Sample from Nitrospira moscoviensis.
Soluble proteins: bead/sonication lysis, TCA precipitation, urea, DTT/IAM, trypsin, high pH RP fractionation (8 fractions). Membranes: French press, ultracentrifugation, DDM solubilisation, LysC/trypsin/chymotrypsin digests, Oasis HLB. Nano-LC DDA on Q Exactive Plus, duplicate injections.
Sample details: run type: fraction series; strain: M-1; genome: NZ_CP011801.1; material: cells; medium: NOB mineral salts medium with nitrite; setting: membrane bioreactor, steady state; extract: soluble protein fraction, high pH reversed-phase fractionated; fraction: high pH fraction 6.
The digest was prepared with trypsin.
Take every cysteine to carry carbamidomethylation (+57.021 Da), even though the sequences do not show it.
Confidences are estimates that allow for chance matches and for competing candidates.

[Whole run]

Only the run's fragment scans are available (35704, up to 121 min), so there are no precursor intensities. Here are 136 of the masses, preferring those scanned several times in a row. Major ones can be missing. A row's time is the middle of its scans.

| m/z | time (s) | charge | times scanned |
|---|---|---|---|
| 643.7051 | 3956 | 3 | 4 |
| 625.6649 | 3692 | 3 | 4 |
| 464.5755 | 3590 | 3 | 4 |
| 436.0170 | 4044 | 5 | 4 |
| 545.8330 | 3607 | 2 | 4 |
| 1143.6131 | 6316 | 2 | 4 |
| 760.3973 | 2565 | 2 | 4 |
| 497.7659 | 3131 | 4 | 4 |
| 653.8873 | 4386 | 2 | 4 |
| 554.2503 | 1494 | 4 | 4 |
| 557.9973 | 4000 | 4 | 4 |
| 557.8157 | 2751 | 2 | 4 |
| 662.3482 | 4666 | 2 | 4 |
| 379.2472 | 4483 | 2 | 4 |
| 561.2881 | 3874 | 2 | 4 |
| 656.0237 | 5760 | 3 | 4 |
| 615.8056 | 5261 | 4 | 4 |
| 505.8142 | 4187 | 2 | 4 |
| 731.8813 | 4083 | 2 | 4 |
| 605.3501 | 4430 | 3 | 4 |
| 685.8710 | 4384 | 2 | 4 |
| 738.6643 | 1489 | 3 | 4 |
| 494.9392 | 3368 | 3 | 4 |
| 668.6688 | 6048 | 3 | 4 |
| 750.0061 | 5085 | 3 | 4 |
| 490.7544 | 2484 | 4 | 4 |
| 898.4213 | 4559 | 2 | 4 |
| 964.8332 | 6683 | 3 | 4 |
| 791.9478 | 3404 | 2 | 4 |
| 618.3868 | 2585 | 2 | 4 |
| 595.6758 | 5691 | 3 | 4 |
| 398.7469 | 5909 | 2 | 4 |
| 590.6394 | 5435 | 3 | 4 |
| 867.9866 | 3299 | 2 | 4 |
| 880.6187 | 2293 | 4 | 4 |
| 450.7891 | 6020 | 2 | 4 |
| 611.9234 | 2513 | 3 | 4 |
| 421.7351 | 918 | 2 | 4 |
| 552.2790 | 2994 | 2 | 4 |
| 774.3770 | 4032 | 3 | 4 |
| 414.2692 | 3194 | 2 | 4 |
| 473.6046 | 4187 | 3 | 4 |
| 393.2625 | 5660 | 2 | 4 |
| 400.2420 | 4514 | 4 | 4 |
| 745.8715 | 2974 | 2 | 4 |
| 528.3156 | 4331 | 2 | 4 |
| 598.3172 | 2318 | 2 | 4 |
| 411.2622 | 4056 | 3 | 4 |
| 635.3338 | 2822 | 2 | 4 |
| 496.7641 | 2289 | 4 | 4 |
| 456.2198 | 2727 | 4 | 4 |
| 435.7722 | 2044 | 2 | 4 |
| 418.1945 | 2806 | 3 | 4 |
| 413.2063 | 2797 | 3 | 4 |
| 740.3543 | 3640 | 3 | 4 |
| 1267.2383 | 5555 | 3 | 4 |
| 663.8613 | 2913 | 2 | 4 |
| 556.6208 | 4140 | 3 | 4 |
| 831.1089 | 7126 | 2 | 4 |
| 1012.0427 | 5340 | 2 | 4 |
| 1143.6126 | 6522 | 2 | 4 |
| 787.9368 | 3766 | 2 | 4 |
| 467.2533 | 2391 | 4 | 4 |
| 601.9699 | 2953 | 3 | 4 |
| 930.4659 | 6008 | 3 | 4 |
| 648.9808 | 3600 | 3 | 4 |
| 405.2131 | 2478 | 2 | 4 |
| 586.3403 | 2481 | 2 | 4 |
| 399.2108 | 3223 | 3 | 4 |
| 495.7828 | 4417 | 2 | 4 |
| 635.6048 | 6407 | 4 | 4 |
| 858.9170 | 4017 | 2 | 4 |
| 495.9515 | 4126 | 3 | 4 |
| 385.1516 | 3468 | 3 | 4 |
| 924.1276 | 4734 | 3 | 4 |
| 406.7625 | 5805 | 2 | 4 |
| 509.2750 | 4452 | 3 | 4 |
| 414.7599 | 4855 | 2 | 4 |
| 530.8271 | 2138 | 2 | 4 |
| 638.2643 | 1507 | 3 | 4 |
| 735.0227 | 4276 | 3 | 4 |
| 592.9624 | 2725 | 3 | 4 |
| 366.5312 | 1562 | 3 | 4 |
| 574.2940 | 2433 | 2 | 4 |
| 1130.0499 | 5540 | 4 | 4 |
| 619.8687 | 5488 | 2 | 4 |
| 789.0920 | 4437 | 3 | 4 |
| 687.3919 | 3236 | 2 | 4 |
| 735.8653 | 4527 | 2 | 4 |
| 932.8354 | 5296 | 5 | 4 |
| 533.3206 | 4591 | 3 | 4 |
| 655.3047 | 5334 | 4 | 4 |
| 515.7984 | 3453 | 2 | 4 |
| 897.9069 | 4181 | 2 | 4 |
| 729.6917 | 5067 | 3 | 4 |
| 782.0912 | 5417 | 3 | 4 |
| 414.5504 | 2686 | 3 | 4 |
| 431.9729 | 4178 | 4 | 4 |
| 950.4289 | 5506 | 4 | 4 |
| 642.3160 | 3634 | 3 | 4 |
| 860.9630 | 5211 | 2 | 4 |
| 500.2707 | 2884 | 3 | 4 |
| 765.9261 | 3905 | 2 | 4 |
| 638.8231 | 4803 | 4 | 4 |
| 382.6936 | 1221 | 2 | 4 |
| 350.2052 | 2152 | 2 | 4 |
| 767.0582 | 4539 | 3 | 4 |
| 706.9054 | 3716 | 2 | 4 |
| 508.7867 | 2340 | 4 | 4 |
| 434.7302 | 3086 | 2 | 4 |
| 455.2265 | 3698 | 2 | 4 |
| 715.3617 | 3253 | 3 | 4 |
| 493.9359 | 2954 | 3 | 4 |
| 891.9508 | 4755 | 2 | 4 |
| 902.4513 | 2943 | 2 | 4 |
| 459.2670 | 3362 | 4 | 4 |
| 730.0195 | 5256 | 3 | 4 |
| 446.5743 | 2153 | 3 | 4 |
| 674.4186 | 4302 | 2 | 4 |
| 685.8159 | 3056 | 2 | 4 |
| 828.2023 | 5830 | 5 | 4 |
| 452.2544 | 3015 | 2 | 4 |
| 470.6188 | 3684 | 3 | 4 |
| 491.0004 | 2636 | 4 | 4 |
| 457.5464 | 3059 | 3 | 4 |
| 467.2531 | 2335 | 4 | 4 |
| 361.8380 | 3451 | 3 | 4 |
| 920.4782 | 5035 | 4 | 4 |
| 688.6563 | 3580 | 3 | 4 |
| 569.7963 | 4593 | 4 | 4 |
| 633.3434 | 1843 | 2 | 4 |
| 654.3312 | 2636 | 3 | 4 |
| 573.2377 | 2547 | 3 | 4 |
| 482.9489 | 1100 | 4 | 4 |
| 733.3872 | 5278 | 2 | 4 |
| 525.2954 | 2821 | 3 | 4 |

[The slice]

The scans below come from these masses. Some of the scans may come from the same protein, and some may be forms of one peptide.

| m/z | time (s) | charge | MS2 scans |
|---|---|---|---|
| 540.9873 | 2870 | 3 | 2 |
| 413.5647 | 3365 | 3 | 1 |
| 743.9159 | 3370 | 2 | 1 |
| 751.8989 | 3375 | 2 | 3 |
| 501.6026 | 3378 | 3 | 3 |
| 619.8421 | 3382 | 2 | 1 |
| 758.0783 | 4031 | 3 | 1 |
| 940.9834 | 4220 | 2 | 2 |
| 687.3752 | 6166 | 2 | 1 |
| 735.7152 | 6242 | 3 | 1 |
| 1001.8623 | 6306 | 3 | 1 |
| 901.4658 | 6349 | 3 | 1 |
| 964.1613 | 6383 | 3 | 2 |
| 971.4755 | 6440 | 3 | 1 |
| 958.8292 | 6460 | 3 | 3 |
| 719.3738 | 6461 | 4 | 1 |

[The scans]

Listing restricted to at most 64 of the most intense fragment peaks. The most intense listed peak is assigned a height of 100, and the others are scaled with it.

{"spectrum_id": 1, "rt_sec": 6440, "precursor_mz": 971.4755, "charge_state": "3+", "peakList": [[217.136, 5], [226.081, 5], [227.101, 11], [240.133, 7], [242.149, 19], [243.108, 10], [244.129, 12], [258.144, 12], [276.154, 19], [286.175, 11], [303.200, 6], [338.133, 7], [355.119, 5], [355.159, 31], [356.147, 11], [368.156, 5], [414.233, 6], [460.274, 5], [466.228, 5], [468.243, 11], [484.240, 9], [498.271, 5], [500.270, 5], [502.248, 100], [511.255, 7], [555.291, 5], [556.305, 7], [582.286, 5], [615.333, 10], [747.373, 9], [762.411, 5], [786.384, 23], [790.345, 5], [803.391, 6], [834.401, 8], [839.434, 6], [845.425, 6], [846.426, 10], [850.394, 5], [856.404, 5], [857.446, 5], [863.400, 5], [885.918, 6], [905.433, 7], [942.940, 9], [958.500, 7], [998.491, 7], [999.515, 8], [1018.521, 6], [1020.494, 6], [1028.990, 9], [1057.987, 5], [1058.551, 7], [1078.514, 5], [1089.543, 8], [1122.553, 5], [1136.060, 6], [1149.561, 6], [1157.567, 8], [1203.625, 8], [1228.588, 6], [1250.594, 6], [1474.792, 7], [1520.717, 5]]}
Possible sequences:
* TALQNAASVAALMLTTEVMITEIPEEK plus a calcium ion in place of two protons (+37.947 Da), site not determined (confidence 40%)
Peak annotations:
242.149  internal VAA
258.144  y2-H2O
276.154  y2
286.175  b3
414.233  b4
484.240  y4-H2O
502.248  y4
582.286  b6-NH3
615.333  y5
845.425  y7
958.500  y8
1028.990  y18 2+
1089.543  y9
1157.567  y21 2+

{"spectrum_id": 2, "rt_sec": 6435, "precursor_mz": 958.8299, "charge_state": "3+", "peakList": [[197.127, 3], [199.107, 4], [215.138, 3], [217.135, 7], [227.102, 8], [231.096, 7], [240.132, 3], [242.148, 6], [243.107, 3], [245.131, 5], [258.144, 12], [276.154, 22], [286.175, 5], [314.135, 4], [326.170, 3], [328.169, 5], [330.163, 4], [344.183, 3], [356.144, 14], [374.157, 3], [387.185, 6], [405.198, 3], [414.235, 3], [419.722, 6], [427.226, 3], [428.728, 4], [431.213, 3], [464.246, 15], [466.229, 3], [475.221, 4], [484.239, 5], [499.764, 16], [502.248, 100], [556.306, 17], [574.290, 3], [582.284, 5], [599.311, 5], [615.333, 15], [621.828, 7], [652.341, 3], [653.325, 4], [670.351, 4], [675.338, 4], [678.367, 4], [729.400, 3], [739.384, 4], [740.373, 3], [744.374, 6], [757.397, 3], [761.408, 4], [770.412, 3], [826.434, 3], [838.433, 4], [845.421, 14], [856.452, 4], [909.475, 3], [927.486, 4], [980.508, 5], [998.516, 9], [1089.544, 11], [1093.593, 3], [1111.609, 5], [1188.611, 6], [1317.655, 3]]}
Possible sequences:
* TALQNAASVAALMLTTEVMITEIPEEK (confidence 99%)
Peak annotations:
197.127  internal LT-H2O
199.107  internal PE-CO
215.138  internal LT
217.135  internal LM-CO
227.102  internal PE
231.096  internal TE
242.148  internal LQ
243.107  internal QN
245.131  internal LM
258.144  y2-H2O
276.154  y2
286.175  b3
326.170  internal ITE-H2O
330.163  internal TEV
344.183  internal ITE
356.144  internal PEE
387.185  y3-H2O
405.198  y3
414.235  b4
427.226  internal ALQN
431.213  internal TTEV
475.221  internal MITE
484.239  y4-H2O
502.248  y4
582.284  b6-NH3
599.311  b6
615.333  y5
652.341  b7-H2O
653.325  b7-NH3
670.351  b7
744.374  y6
838.433  b9-H2O
845.421  y7
856.452  b9
909.475  b10-H2O
927.486  b10
980.508  b11-H2O
998.516  b11
1089.544  y9
1093.593  b12-H2O
1111.609  b12
1188.611  y10
1317.655  y11

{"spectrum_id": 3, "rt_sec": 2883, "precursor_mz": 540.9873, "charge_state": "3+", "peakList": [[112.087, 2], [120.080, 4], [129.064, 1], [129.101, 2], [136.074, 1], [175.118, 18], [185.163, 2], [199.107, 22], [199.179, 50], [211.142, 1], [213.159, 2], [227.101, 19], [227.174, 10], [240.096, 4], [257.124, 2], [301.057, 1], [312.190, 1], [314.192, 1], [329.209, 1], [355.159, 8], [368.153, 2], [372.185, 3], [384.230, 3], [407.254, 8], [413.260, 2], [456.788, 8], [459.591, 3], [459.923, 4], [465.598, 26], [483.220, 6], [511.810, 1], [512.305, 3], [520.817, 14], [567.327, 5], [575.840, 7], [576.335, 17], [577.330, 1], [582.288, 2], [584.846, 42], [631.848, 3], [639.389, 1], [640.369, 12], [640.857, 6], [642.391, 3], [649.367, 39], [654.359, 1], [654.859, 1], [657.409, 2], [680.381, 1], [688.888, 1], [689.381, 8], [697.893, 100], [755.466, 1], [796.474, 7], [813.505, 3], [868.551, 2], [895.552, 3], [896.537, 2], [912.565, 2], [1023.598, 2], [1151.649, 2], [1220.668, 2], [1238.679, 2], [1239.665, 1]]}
Possible sequences:
* LIPEQQVGVNIVRR (confidence 99%)
Peak annotations:
112.087  immonium R-NH3
175.118  y1
185.163  internal IV-CO
199.107  internal PE-CO
199.179  a2
211.142  internal IP
213.159  internal IV
227.101  internal PE
227.174  b2
257.124  internal QQ
314.192  y2-NH3
329.209  y5 2+
355.159  internal PEQ
407.254  y7 2+
413.260  y3-NH3
456.788  y8 2+
465.598  y12 3+
483.220  internal PEQQ
512.305  y9-NH3 2+
520.817  y9 2+
576.335  y10-NH3 2+
582.288  internal PEQQV
584.846  y10 2+
640.857  y11-NH3 2+
649.367  y11 2+
657.409  y5
688.888  y12-H2O 2+
689.381  y12-NH3 2+
697.893  y12 2+
796.474  y7-NH3
813.505  y7
912.565  y8
1023.598  y9-NH3
1151.649  y10-NH3

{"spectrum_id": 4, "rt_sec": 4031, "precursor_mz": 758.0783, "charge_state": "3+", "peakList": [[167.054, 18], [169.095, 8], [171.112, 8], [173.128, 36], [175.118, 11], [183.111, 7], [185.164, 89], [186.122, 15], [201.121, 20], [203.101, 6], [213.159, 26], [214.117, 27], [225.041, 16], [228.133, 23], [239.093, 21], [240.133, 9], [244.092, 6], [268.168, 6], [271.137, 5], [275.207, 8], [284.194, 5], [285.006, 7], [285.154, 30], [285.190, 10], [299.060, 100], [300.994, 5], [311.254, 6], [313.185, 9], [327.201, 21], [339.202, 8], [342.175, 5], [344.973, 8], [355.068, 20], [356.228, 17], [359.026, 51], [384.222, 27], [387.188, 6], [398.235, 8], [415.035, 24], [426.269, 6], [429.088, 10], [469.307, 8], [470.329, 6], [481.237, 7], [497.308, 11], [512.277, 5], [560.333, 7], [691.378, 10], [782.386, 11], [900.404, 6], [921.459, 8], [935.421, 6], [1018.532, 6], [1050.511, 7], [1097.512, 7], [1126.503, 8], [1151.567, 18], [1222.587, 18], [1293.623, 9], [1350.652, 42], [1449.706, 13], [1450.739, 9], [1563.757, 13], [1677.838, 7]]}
Possible sequences:
* IVGGVAVINVGAATETEMK(+27.99)EKK (confidence 65%)
* IVGGVAVINVGAATETEMKEK(+27.99)K (confidence 20%)
The doubt is over which residue is modified.
Peak annotations (top candidate):
185.164  a2
213.159  b2
214.117  internal VGG
228.133  internal GVA
271.137  internal NVG
275.207  y2
284.194  internal AVI
285.154  internal GGVA
313.185  internal VGGV
327.201  b4
342.175  internal NVGA
384.222  internal INVG
398.235  internal AVIN
426.269  b5
497.308  b6
560.333  y4
691.378  y5
782.386  y14 2+
921.459  y7
1050.511  y8
1151.567  y9
1222.587  y10
1293.623  y11
1350.652  y12
1449.706  y13
1563.757  y14

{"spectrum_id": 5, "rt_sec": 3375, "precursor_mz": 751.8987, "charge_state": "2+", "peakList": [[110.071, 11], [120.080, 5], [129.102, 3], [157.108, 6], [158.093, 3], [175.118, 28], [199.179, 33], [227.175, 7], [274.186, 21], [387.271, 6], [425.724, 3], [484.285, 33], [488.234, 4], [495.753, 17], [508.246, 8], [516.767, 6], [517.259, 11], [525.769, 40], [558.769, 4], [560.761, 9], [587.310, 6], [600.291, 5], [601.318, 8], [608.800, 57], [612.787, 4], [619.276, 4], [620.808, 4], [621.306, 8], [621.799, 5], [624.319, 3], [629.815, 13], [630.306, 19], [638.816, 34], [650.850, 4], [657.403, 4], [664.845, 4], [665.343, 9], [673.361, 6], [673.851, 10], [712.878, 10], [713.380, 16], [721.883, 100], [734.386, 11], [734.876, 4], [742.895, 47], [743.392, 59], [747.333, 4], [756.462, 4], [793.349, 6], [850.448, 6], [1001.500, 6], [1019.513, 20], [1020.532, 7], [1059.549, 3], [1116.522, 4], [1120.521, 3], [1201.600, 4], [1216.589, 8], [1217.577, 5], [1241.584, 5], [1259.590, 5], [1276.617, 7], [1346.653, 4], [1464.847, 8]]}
Relative to scan 3, this peptide measures about 118.16 Da lighter. Shared peaks include scan 3's b2 and y1. Shifted by that mass, divided by the ion's charge: scan 3's y12 2+ to 638.816 (y11 2+ here).
Possible sequences:
* LIPEQQVGVNIVR plus a calcium ion in place of two protons (+37.947 Da), site not determined (confidence 90%)
Peak annotations:
157.108  y1-H2O
158.093  y1-NH3
175.118  y1
199.179  a2
227.175  b2
274.186  y2
387.271  y3
484.285  y4-NH3
619.276  b5
629.815  y11-H2O 2+
630.306  y11-NH3 2+
638.816  y11 2+
657.403  y6
742.895  precursor-H2O 2+
743.392  precursor-NH3 2+
747.333  b6
756.462  y7
1116.522  b10
1259.590  y11-NH3
1276.617  y11

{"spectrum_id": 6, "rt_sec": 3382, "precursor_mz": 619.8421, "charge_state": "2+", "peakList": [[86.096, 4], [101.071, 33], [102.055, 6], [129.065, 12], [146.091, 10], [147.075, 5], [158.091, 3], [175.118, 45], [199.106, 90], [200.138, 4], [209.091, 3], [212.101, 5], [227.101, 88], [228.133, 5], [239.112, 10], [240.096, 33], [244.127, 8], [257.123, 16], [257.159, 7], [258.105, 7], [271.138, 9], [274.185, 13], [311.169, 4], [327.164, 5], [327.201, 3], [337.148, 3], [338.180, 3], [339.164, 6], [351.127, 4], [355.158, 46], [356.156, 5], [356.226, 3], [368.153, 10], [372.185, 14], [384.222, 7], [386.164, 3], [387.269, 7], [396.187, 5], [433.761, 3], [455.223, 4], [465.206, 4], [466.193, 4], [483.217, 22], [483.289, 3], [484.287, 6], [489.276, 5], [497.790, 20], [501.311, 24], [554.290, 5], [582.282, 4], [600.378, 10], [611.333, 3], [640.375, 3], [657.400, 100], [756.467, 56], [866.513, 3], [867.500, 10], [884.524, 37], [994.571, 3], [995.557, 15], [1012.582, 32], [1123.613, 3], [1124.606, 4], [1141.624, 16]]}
Compared with scan 5, this peptide measures about 264.11 Da lighter. The peaks in common include scan 5's y1, y2, y3, y6 and y7. Moved by the same mass: scan 5's b5 to 355.158 (b3 here), b6 to 483.217 (b4 here).
Possible sequences:
* PEQQVGVNIVR (confidence 99%)
Peak annotations:
86.096  immonium L/I
101.071  immonium Q
102.055  immonium E
158.091  y1-NH3
175.118  y1
199.106  a2
200.138  internal QV-CO
209.091  b2-H2O
227.101  b2
228.133  internal QV
240.096  internal EQ-H2O
257.123  internal QQ
257.159  y2-NH3
258.105  internal EQ
271.138  internal GVN
274.185  y2
327.164  a3
327.201  internal VNI
337.148  b3-H2O
355.158  b3
368.153  internal EQQ-H2O
384.222  internal QVGV
386.164  internal EQQ
387.269  y3
455.223  a4
465.206  b4-H2O
466.193  b4-NH3
483.217  b4
484.287  y4-NH3
501.311  y4
554.290  a5
582.282  b5
600.378  y5
611.333  precursor-NH3 2+
640.375  y6-NH3
657.400  y6
756.467  y7
867.500  y8-NH3
884.524  y8
995.557  y9-NH3
1012.582  y9
1123.613  y10-H2O
1124.606  y10-NH3
1141.624  y10

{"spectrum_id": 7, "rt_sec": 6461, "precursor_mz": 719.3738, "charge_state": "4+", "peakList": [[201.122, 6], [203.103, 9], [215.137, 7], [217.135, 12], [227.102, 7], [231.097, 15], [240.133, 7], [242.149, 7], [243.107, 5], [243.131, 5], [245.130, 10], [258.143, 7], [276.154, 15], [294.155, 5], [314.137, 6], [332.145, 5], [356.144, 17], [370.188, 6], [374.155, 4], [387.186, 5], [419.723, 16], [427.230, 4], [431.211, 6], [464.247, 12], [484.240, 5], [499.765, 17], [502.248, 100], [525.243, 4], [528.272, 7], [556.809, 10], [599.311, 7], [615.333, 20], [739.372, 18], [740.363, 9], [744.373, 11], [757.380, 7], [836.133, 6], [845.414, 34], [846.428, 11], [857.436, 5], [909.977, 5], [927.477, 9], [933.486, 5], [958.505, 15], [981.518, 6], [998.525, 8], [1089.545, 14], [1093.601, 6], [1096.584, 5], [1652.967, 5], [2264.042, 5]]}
Same neutral mass as scan 2, at another charge and at about the same time. Recurring here: scan 2's b10, b11, y2, y4, y5, y6, y7 and y9.
Possible sequences:
* TALQNAASVAALMLTTEVMITEIPEEK (confidence 99%)
Peak annotations:
203.103  y3 2+
215.137  internal LT
217.135  internal LM-CO
227.102  internal PE
231.097  internal TE
242.149  internal LQ
243.107  internal QN
243.131  internal EI
245.130  internal LM
258.143  y2-H2O
276.154  y2
332.145  internal TTE
356.144  internal PEE
387.186  y3-H2O
427.230  internal ALQN
431.211  internal TTEV
484.240  y4-H2O
502.248  y4
528.272  b5
599.311  b6
615.333  y5
739.372  b8-H2O
744.373  y6
757.380  b8
845.414  y7
927.477  b10
958.505  y8
998.525  b11
1089.545  y9
1093.601  b12-H2O

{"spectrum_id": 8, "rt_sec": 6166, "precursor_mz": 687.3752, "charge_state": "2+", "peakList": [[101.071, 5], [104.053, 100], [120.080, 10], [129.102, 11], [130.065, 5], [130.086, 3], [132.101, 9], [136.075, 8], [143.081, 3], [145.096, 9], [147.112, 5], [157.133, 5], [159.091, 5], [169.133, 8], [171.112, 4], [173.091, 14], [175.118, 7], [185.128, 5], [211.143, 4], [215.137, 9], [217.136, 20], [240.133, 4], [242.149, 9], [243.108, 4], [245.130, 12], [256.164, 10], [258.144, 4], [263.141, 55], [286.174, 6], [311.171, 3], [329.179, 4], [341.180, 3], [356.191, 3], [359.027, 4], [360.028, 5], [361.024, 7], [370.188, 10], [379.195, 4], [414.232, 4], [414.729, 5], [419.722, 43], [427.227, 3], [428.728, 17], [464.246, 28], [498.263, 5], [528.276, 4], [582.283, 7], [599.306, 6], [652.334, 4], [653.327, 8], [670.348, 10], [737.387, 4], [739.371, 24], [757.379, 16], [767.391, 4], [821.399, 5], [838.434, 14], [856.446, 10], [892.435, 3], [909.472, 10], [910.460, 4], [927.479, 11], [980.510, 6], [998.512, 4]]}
Against scan 7, the neutral mass is about 1500.73 Da lighter. Recurring here: scan 7's b5, b6, b8, b10 and b11.
Possible sequences:
* TALQNAASVAALML (confidence 99%)
Peak annotations:
101.071  immonium Q
104.053  immonium M
132.101  y1
143.081  internal AA
145.096  a2
157.133  internal AL-CO
171.112  internal VA
173.091  b2
185.128  internal AL
240.133  internal ASV-H2O
242.149  internal LQ
243.108  internal QN
245.130  y2-H2O
256.164  internal AAL
258.144  internal ASV
263.141  y2
286.174  b3
329.179  internal AASV
356.191  internal LQN
414.232  b4
427.227  internal ALQN
528.276  b5
582.283  b6-NH3
599.306  b6
652.334  b7-H2O
653.327  b7-NH3
670.348  b7
739.371  b8-H2O
757.379  b8
838.434  b9-H2O
856.446  b9
909.472  b10-H2O
910.460  b10-NH3
927.479  b10
980.510  b11-H2O
998.512  b11

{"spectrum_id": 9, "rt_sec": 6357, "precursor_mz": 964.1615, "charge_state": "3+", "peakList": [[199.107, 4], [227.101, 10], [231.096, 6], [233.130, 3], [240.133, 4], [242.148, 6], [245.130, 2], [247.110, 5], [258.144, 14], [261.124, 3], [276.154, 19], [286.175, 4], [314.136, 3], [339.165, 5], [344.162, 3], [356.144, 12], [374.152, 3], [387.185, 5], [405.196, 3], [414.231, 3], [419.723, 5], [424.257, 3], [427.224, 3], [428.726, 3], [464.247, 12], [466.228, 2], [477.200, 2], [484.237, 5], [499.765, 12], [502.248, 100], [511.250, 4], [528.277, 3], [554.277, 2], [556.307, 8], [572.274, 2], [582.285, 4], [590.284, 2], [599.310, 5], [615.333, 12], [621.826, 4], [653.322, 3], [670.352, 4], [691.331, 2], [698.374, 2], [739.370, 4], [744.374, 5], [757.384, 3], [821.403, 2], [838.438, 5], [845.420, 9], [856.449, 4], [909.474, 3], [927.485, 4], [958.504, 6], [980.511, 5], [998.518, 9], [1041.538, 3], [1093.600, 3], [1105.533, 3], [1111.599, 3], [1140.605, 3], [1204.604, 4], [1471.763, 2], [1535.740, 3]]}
Against scan 2, the neutral mass is about 15.99 Da heavier. The peaks in common include scan 2's b11, b12, y2, y3, y4, y5, y6 and y7. Moved by the same mass: that scan's y9 to 1105.533, y10 to 1204.604.
Possible sequences:
* TALQNAASVAALMLTTEVM(+15.99)ITEIPEEK (confidence 99%)
Peak annotations:
199.107  internal PE-CO
227.101  internal PE
231.096  internal TE
233.130  internal M(+15.99)I-CO
242.148  internal LQ
245.130  internal LM
247.110  internal VM(+15.99)
258.144  y2-H2O
261.124  internal M(+15.99)I
276.154  y2
286.175  b3
356.144  internal PEE
387.185  y3-H2O
405.196  y3
414.231  b4
477.200  internal TEVM(+15.99)
484.237  y4-H2O
502.248  y4
511.250  b5-NH3
528.277  b5
582.285  b6-NH3
599.310  b6
615.333  y5
653.322  b7-NH3
670.352  b7
739.370  b8-H2O
744.374  y6
757.384  b8
838.438  b9-H2O
845.420  y7
856.449  b9
909.474  b10-H2O
927.485  b10
958.504  y8
980.511  b11-H2O
998.518  b11
1041.538  y9-CH4SO
1093.600  b12-H2O
1105.533  y9
1111.599  b12
1140.605  y10-CH4SO
1204.604  y10
1535.740  y13

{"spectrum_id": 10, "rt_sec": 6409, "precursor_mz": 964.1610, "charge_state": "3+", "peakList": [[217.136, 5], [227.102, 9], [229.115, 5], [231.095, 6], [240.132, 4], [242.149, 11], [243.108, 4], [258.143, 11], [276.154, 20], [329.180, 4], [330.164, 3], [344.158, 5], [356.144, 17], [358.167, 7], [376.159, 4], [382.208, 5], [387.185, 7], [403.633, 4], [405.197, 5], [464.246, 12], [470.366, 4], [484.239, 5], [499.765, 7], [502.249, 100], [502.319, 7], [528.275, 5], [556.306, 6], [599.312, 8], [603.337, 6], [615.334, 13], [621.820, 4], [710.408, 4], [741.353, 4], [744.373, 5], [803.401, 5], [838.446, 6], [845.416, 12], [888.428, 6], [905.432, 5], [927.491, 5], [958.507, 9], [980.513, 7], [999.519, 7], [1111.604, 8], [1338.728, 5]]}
The same precursor as scan 9. The peaks in common include that scan's b12, y2, y3, y4, y5, y6, y7 and y8.
Possible sequences:
* TALQNAASVAALMLTTEVM(+15.99)ITEIPEEK (confidence 70%)
* TALQNAASVAALM(+15.99)LTTEVMITEIPEEK (confidence 15%)
The doubt is over which residue is modified.
Peak annotations (top candidate):
227.102  internal PE
231.095  internal TE
242.149  internal LQ
243.108  internal QN
258.143  y2-H2O
276.154  y2
329.180  internal AASV
330.164  internal TEV
356.144  internal PEE
387.185  y3-H2O
405.197  y3
484.239  y4-H2O
502.249  y4
528.275  b5
599.312  b6
615.334  y5
744.373  y6
838.446  b9-H2O
845.416  y7
927.491  b10
958.507  y8
980.513  b11-H2O
1111.604  b12

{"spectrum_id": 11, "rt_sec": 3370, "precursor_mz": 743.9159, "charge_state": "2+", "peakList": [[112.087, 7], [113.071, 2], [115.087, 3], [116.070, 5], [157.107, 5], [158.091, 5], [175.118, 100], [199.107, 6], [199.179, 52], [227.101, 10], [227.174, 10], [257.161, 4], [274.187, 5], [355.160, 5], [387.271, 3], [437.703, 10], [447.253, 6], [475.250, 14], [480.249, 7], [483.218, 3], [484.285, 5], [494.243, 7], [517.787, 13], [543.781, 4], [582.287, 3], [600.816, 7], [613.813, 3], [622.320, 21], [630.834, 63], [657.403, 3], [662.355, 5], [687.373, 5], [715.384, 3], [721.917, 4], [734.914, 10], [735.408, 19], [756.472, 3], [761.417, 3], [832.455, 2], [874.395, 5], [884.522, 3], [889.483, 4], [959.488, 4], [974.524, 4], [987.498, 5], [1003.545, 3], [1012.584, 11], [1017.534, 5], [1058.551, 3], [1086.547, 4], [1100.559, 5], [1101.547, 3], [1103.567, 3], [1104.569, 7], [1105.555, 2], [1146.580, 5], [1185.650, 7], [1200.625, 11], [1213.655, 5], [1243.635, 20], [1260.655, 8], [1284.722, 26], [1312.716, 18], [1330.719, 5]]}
Compared with scan 5, this peptide measures about 15.97 Da lighter. Shared peaks include that scan's b2, y1, y2, y3, y6 and y7. Moved by the same mass, divided by the ion's charge: that scan's b10 to 1100.559, y11 to 1260.655, y11 2+ to 630.834.
Possible sequences:
* LIPEQQVGVNIVR + a sodium ion in place of a proton (+21.982 Da) (site open) (confidence 90%)
Peak annotations:
112.087  immonium R-NH3
157.107  y1-H2O
158.091  y1-NH3
175.118  y1
199.179  a2
227.174  b2
257.161  y2-NH3
274.187  y2
387.271  y3
447.253  a4
475.250  b4
484.285  y4-NH3
622.320  y11-NH3 2+
630.834  y11 2+
657.403  y6
687.373  y12 2+
734.914  precursor-H2O 2+
735.408  precursor-NH3 2+
756.472  y7
884.522  y8
1012.584  y9
1100.559  b10
1146.580  y10-NH3
1185.650  a11
1213.655  b11
1243.635  y11-NH3
1260.655  y11
1284.722  a12
1312.716  b12

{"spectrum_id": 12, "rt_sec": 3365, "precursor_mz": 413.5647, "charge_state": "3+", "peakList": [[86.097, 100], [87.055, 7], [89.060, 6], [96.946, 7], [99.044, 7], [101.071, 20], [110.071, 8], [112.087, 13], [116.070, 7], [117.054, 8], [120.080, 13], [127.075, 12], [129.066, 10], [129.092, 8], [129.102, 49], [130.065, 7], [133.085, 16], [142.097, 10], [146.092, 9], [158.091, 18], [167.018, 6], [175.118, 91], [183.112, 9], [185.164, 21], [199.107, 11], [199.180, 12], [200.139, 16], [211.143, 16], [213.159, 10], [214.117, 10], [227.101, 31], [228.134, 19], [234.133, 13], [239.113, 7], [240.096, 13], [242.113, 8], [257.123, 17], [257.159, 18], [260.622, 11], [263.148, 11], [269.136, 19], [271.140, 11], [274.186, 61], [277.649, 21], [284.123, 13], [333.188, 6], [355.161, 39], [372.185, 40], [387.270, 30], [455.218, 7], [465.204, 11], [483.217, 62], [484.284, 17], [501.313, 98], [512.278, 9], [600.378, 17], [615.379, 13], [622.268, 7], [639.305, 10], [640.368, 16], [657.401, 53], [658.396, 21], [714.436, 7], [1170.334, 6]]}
Same neutral mass as scan 6, in a different charge state and at about the same time. Shared peaks include scan 6's b3, b4, y1, y2, y3, y4, y5 and y6.
Possible sequences:
* PEQQVGVNIVR (confidence 99%)
Peak annotations:
86.097  immonium L/I
87.055  immonium N
101.071  immonium Q
112.087  immonium R-NH3
158.091  y1-NH3
175.118  y1
185.164  internal IV-CO
199.107  a2
200.139  internal QV-CO
213.159  internal IV
214.117  internal VN
227.101  b2
228.134  internal QV
257.123  internal QQ
257.159  y2-NH3
271.140  internal GVN
274.186  y2
355.161  b3
387.270  y3
465.204  b4-H2O
483.217  b4
484.284  y4-NH3
501.313  y4
600.378  y5
639.305  b6
640.368  y6-NH3
657.401  y6

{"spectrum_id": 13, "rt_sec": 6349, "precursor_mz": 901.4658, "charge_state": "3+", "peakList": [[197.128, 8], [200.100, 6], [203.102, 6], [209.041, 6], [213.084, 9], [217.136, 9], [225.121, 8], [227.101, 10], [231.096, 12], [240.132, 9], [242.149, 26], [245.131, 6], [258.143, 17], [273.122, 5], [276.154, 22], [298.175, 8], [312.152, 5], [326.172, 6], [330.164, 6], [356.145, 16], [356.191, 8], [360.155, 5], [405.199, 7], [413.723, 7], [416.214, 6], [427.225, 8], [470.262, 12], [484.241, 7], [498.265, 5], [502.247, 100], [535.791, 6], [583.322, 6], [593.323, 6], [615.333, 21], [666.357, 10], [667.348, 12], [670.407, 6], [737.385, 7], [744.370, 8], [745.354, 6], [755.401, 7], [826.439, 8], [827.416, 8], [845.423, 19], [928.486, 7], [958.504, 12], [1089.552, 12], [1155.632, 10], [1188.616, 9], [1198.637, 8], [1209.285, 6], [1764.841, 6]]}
Compared with scan 7, the neutral mass is about 172.09 Da lighter. Shared peaks include that scan's y2, y3 2+, y4, y5, y6, y7, y8 and y9. Moved by the same mass: scan 7's b5 to 356.191 (b3 here), b6 to 427.225 (b4 here), b10 to 755.401 (b8 here), b11 to 826.439 (b9 here).
Possible sequences:
* LQNAASVAALMLTTEVMITEIPEEK (confidence 99%)
Peak annotations:
203.102  y3 2+
213.084  internal TE-H2O
217.136  internal LM-CO
225.121  b2-NH3
227.101  internal PE
231.096  internal TE
242.149  b2
245.131  internal LM
258.143  y2-H2O
276.154  y2
312.152  internal TEV-H2O
330.164  internal TEV
356.145  internal PEE
356.191  b3
360.155  internal EVM
405.199  y3
427.225  b4
484.241  y4-H2O
498.265  b5
502.247  y4
615.333  y5
666.357  b7-H2O
667.348  b7-NH3
737.385  b8-H2O
744.370  y6
755.401  b8
826.439  b9
827.416  y7-H2O
845.423  y7
958.504  y8
1089.552  y9
1188.616  y10

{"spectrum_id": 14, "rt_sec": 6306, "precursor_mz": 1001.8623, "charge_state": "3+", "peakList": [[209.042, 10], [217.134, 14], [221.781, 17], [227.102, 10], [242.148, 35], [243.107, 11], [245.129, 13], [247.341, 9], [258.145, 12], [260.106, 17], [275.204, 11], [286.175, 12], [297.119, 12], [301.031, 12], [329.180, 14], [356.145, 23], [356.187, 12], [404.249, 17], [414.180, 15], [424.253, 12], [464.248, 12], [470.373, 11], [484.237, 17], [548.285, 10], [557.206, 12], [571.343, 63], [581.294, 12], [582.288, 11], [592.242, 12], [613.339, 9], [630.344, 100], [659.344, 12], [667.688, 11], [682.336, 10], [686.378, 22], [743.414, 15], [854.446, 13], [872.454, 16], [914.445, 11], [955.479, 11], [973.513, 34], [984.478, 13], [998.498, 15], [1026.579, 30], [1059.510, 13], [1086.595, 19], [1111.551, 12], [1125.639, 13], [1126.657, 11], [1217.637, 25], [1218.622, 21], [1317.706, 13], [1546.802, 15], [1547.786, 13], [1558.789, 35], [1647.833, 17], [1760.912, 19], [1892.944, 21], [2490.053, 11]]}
Possible sequences:
* TALQNAASVAALMLTTEVMITEIPEEKK isolated at M+1 (confidence 90%)
Peak annotations:
242.148  internal VAA
258.145  y4-H2O 2+
275.204  y2
286.175  b3
329.180  internal AASV
356.145  internal PEE
404.249  y3
484.237  internal PEEK
581.294  b6-H2O
582.288  b6-NH3
630.344  y5
743.414  y6
854.446  y7-H2O
872.454  y15-NH3 2+
973.513  y8
1086.595  y9
1217.637  y10
1546.802  y13
1647.833  y14
1760.912  y15

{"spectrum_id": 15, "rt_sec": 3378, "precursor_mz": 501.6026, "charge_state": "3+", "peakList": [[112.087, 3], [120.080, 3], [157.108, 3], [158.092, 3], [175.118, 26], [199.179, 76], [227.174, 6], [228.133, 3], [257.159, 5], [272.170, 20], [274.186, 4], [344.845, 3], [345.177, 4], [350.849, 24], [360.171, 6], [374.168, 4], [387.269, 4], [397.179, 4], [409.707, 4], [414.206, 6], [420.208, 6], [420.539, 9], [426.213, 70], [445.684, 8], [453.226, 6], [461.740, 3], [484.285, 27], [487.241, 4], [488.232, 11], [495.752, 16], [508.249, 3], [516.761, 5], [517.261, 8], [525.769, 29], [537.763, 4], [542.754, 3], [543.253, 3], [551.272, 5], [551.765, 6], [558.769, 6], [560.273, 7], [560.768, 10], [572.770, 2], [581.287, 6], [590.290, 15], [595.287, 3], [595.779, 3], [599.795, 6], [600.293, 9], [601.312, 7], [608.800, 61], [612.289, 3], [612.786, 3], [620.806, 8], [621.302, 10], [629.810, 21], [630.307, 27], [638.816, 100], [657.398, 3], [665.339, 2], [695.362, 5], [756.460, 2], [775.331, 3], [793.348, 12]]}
Same neutral mass and time as scan 5, whose b2, y2, y3, y6, y7 and y11 2+ are here too. So this is probably the same peptide, although on its own this scan gives no match.
Possible sequences: unassigned

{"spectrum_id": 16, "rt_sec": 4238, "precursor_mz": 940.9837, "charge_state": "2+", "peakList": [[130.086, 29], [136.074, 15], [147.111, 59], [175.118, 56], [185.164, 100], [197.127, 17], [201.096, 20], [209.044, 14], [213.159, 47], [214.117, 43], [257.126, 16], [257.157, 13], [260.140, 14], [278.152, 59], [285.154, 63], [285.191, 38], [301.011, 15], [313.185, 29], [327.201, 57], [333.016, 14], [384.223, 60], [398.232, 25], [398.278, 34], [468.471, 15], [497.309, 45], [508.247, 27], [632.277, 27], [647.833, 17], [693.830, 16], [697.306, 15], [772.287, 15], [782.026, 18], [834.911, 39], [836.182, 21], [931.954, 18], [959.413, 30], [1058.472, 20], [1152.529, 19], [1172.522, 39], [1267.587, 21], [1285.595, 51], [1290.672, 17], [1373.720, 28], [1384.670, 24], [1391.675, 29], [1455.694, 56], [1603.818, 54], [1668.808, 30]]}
Possible sequences:
* IVGGVAVINVGAATETEMK, carrying a sodium ion in place of a proton (+21.982 Da) at an undetermined site (confidence 90%)
Peak annotations:
130.086  y1-NH3
147.111  y1
185.164  a2
213.159  b2
214.117  internal NV
260.140  y2-H2O
278.152  y2
285.154  internal GGVA
313.185  internal VGGV
327.201  b4
384.223  internal INVG
497.309  b6
508.247  y4
834.911  y17 2+
959.413  y9
1058.472  y10
1172.522  y11
1267.587  y12-H2O
1285.595  y12
1373.720  b15
1384.670  y13
1455.694  y14
1603.818  b17
1668.808  y17

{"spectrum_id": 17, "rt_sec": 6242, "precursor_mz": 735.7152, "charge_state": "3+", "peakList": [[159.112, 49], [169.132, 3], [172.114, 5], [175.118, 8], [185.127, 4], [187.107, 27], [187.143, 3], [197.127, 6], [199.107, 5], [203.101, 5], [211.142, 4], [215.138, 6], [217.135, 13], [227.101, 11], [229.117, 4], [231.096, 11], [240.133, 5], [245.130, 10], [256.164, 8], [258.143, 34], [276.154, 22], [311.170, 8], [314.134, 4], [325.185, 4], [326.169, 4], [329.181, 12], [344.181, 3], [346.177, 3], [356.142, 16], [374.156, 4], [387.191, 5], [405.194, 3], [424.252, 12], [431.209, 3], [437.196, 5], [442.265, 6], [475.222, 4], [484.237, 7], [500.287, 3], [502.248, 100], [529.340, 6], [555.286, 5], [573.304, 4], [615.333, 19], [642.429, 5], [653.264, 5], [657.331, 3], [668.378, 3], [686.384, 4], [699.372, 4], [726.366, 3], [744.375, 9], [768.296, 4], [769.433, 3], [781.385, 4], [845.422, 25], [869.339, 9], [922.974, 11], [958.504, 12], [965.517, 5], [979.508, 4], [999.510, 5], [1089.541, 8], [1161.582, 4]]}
Compared with scan 13, this peptide measures about 497.25 Da lighter. Shared peaks include scan 13's y3, y3 2+, y4, y5, y6, y7, y8 and y9. Shifted by that mass: scan 13's b8 to 258.143 (b3 here), b9 to 329.181 (b4 here).
Possible sequences:
* SVAALMLTTEVMITEIPEEK (confidence 99%)
Peak annotations:
159.112  a2
185.127  internal AL
187.107  b2
187.143  internal LT-CO
197.127  internal LT-H2O
199.107  internal PE-CO
203.101  y3 2+
211.142  internal IP
215.138  internal LT
217.135  internal LM-CO
227.101  internal PE
229.117  internal EV
231.096  internal TE
240.133  b3-H2O
245.130  internal LM
256.164  internal AAL
258.143  b3
276.154  y2
311.170  b4-H2O
326.169  internal ITE-H2O
329.181  b4
344.181  internal ITE
346.177  internal MLT
356.142  internal PEE
405.194  y3
424.252  b5-H2O
431.209  internal TTEV
442.265  b5
475.222  internal MITE
484.237  y4-H2O
502.248  y4
573.304  b6
615.333  y5
668.378  b7-H2O
686.384  b7
726.366  y6-H2O
744.375  y6
845.422  y7
958.504  y8
999.510  b10-H2O
1089.541  y9

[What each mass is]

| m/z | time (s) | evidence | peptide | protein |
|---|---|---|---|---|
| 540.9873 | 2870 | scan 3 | LIPEQQVGVNIVRR | groEL |
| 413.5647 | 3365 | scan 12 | PEQQVGVNIVR | groEL |
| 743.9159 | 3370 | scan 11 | LIPEQQVGVNIVR, carrying a sodium ion in place of a proton (+21.982 Da) at an undetermined site | groEL |
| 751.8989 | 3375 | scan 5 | LIPEQQVGVNIVR with a calcium ion in place of two protons (+37.947 Da); the site is not settled | groEL |
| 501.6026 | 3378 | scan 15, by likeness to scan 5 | LIPEQQVGVNIVR and a calcium ion in place of two protons (+37.947 Da), position not fixed by the fragments | groEL |
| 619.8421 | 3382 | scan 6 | PEQQVGVNIVR | groEL |
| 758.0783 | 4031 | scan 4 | IVGGVAVINVGAATETEMK(+27.99)EKK (site uncertain) | groEL |
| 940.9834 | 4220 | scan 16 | IVGGVAVINVGAATETEMK, carrying a sodium ion in place of a proton (+21.982 Da) at an undetermined site | groEL |
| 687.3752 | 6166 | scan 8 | TALQNAASVAALML | groEL |
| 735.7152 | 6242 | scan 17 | SVAALMLTTEVMITEIPEEK | groEL |
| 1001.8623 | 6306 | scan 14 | TALQNAASVAALMLTTEVMITEIPEEKK isolated at M+1 | groEL |
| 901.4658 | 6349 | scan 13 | LQNAASVAALMLTTEVMITEIPEEK | groEL |
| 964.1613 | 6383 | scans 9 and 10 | TALQNAASVAALMLTTEVM(+15.99)ITEIPEEK | groEL |
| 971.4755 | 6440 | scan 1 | TALQNAASVAALMLTTEVMITEIPEEK plus a calcium ion in place of two protons (+37.947 Da), site not determined (only a guess) | groEL, if the peptide is right |
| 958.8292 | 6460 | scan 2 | TALQNAASVAALMLTTEVMITEIPEEK | groEL |
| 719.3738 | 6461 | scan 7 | TALQNAASVAALMLTTEVMITEIPEEK | groEL |

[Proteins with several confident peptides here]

- Scans 2, 3, 4, 5, 6, 7, 8, 9, 10, 11, 12, 13, 14, 16 and 17: 10 peptides of Chaperonin GroEL (groEL, A0A0K2G9S5). These scans cover residues 371-392, 430-443 and 501-528 of its 545 residues. Scan 1 may belong here too.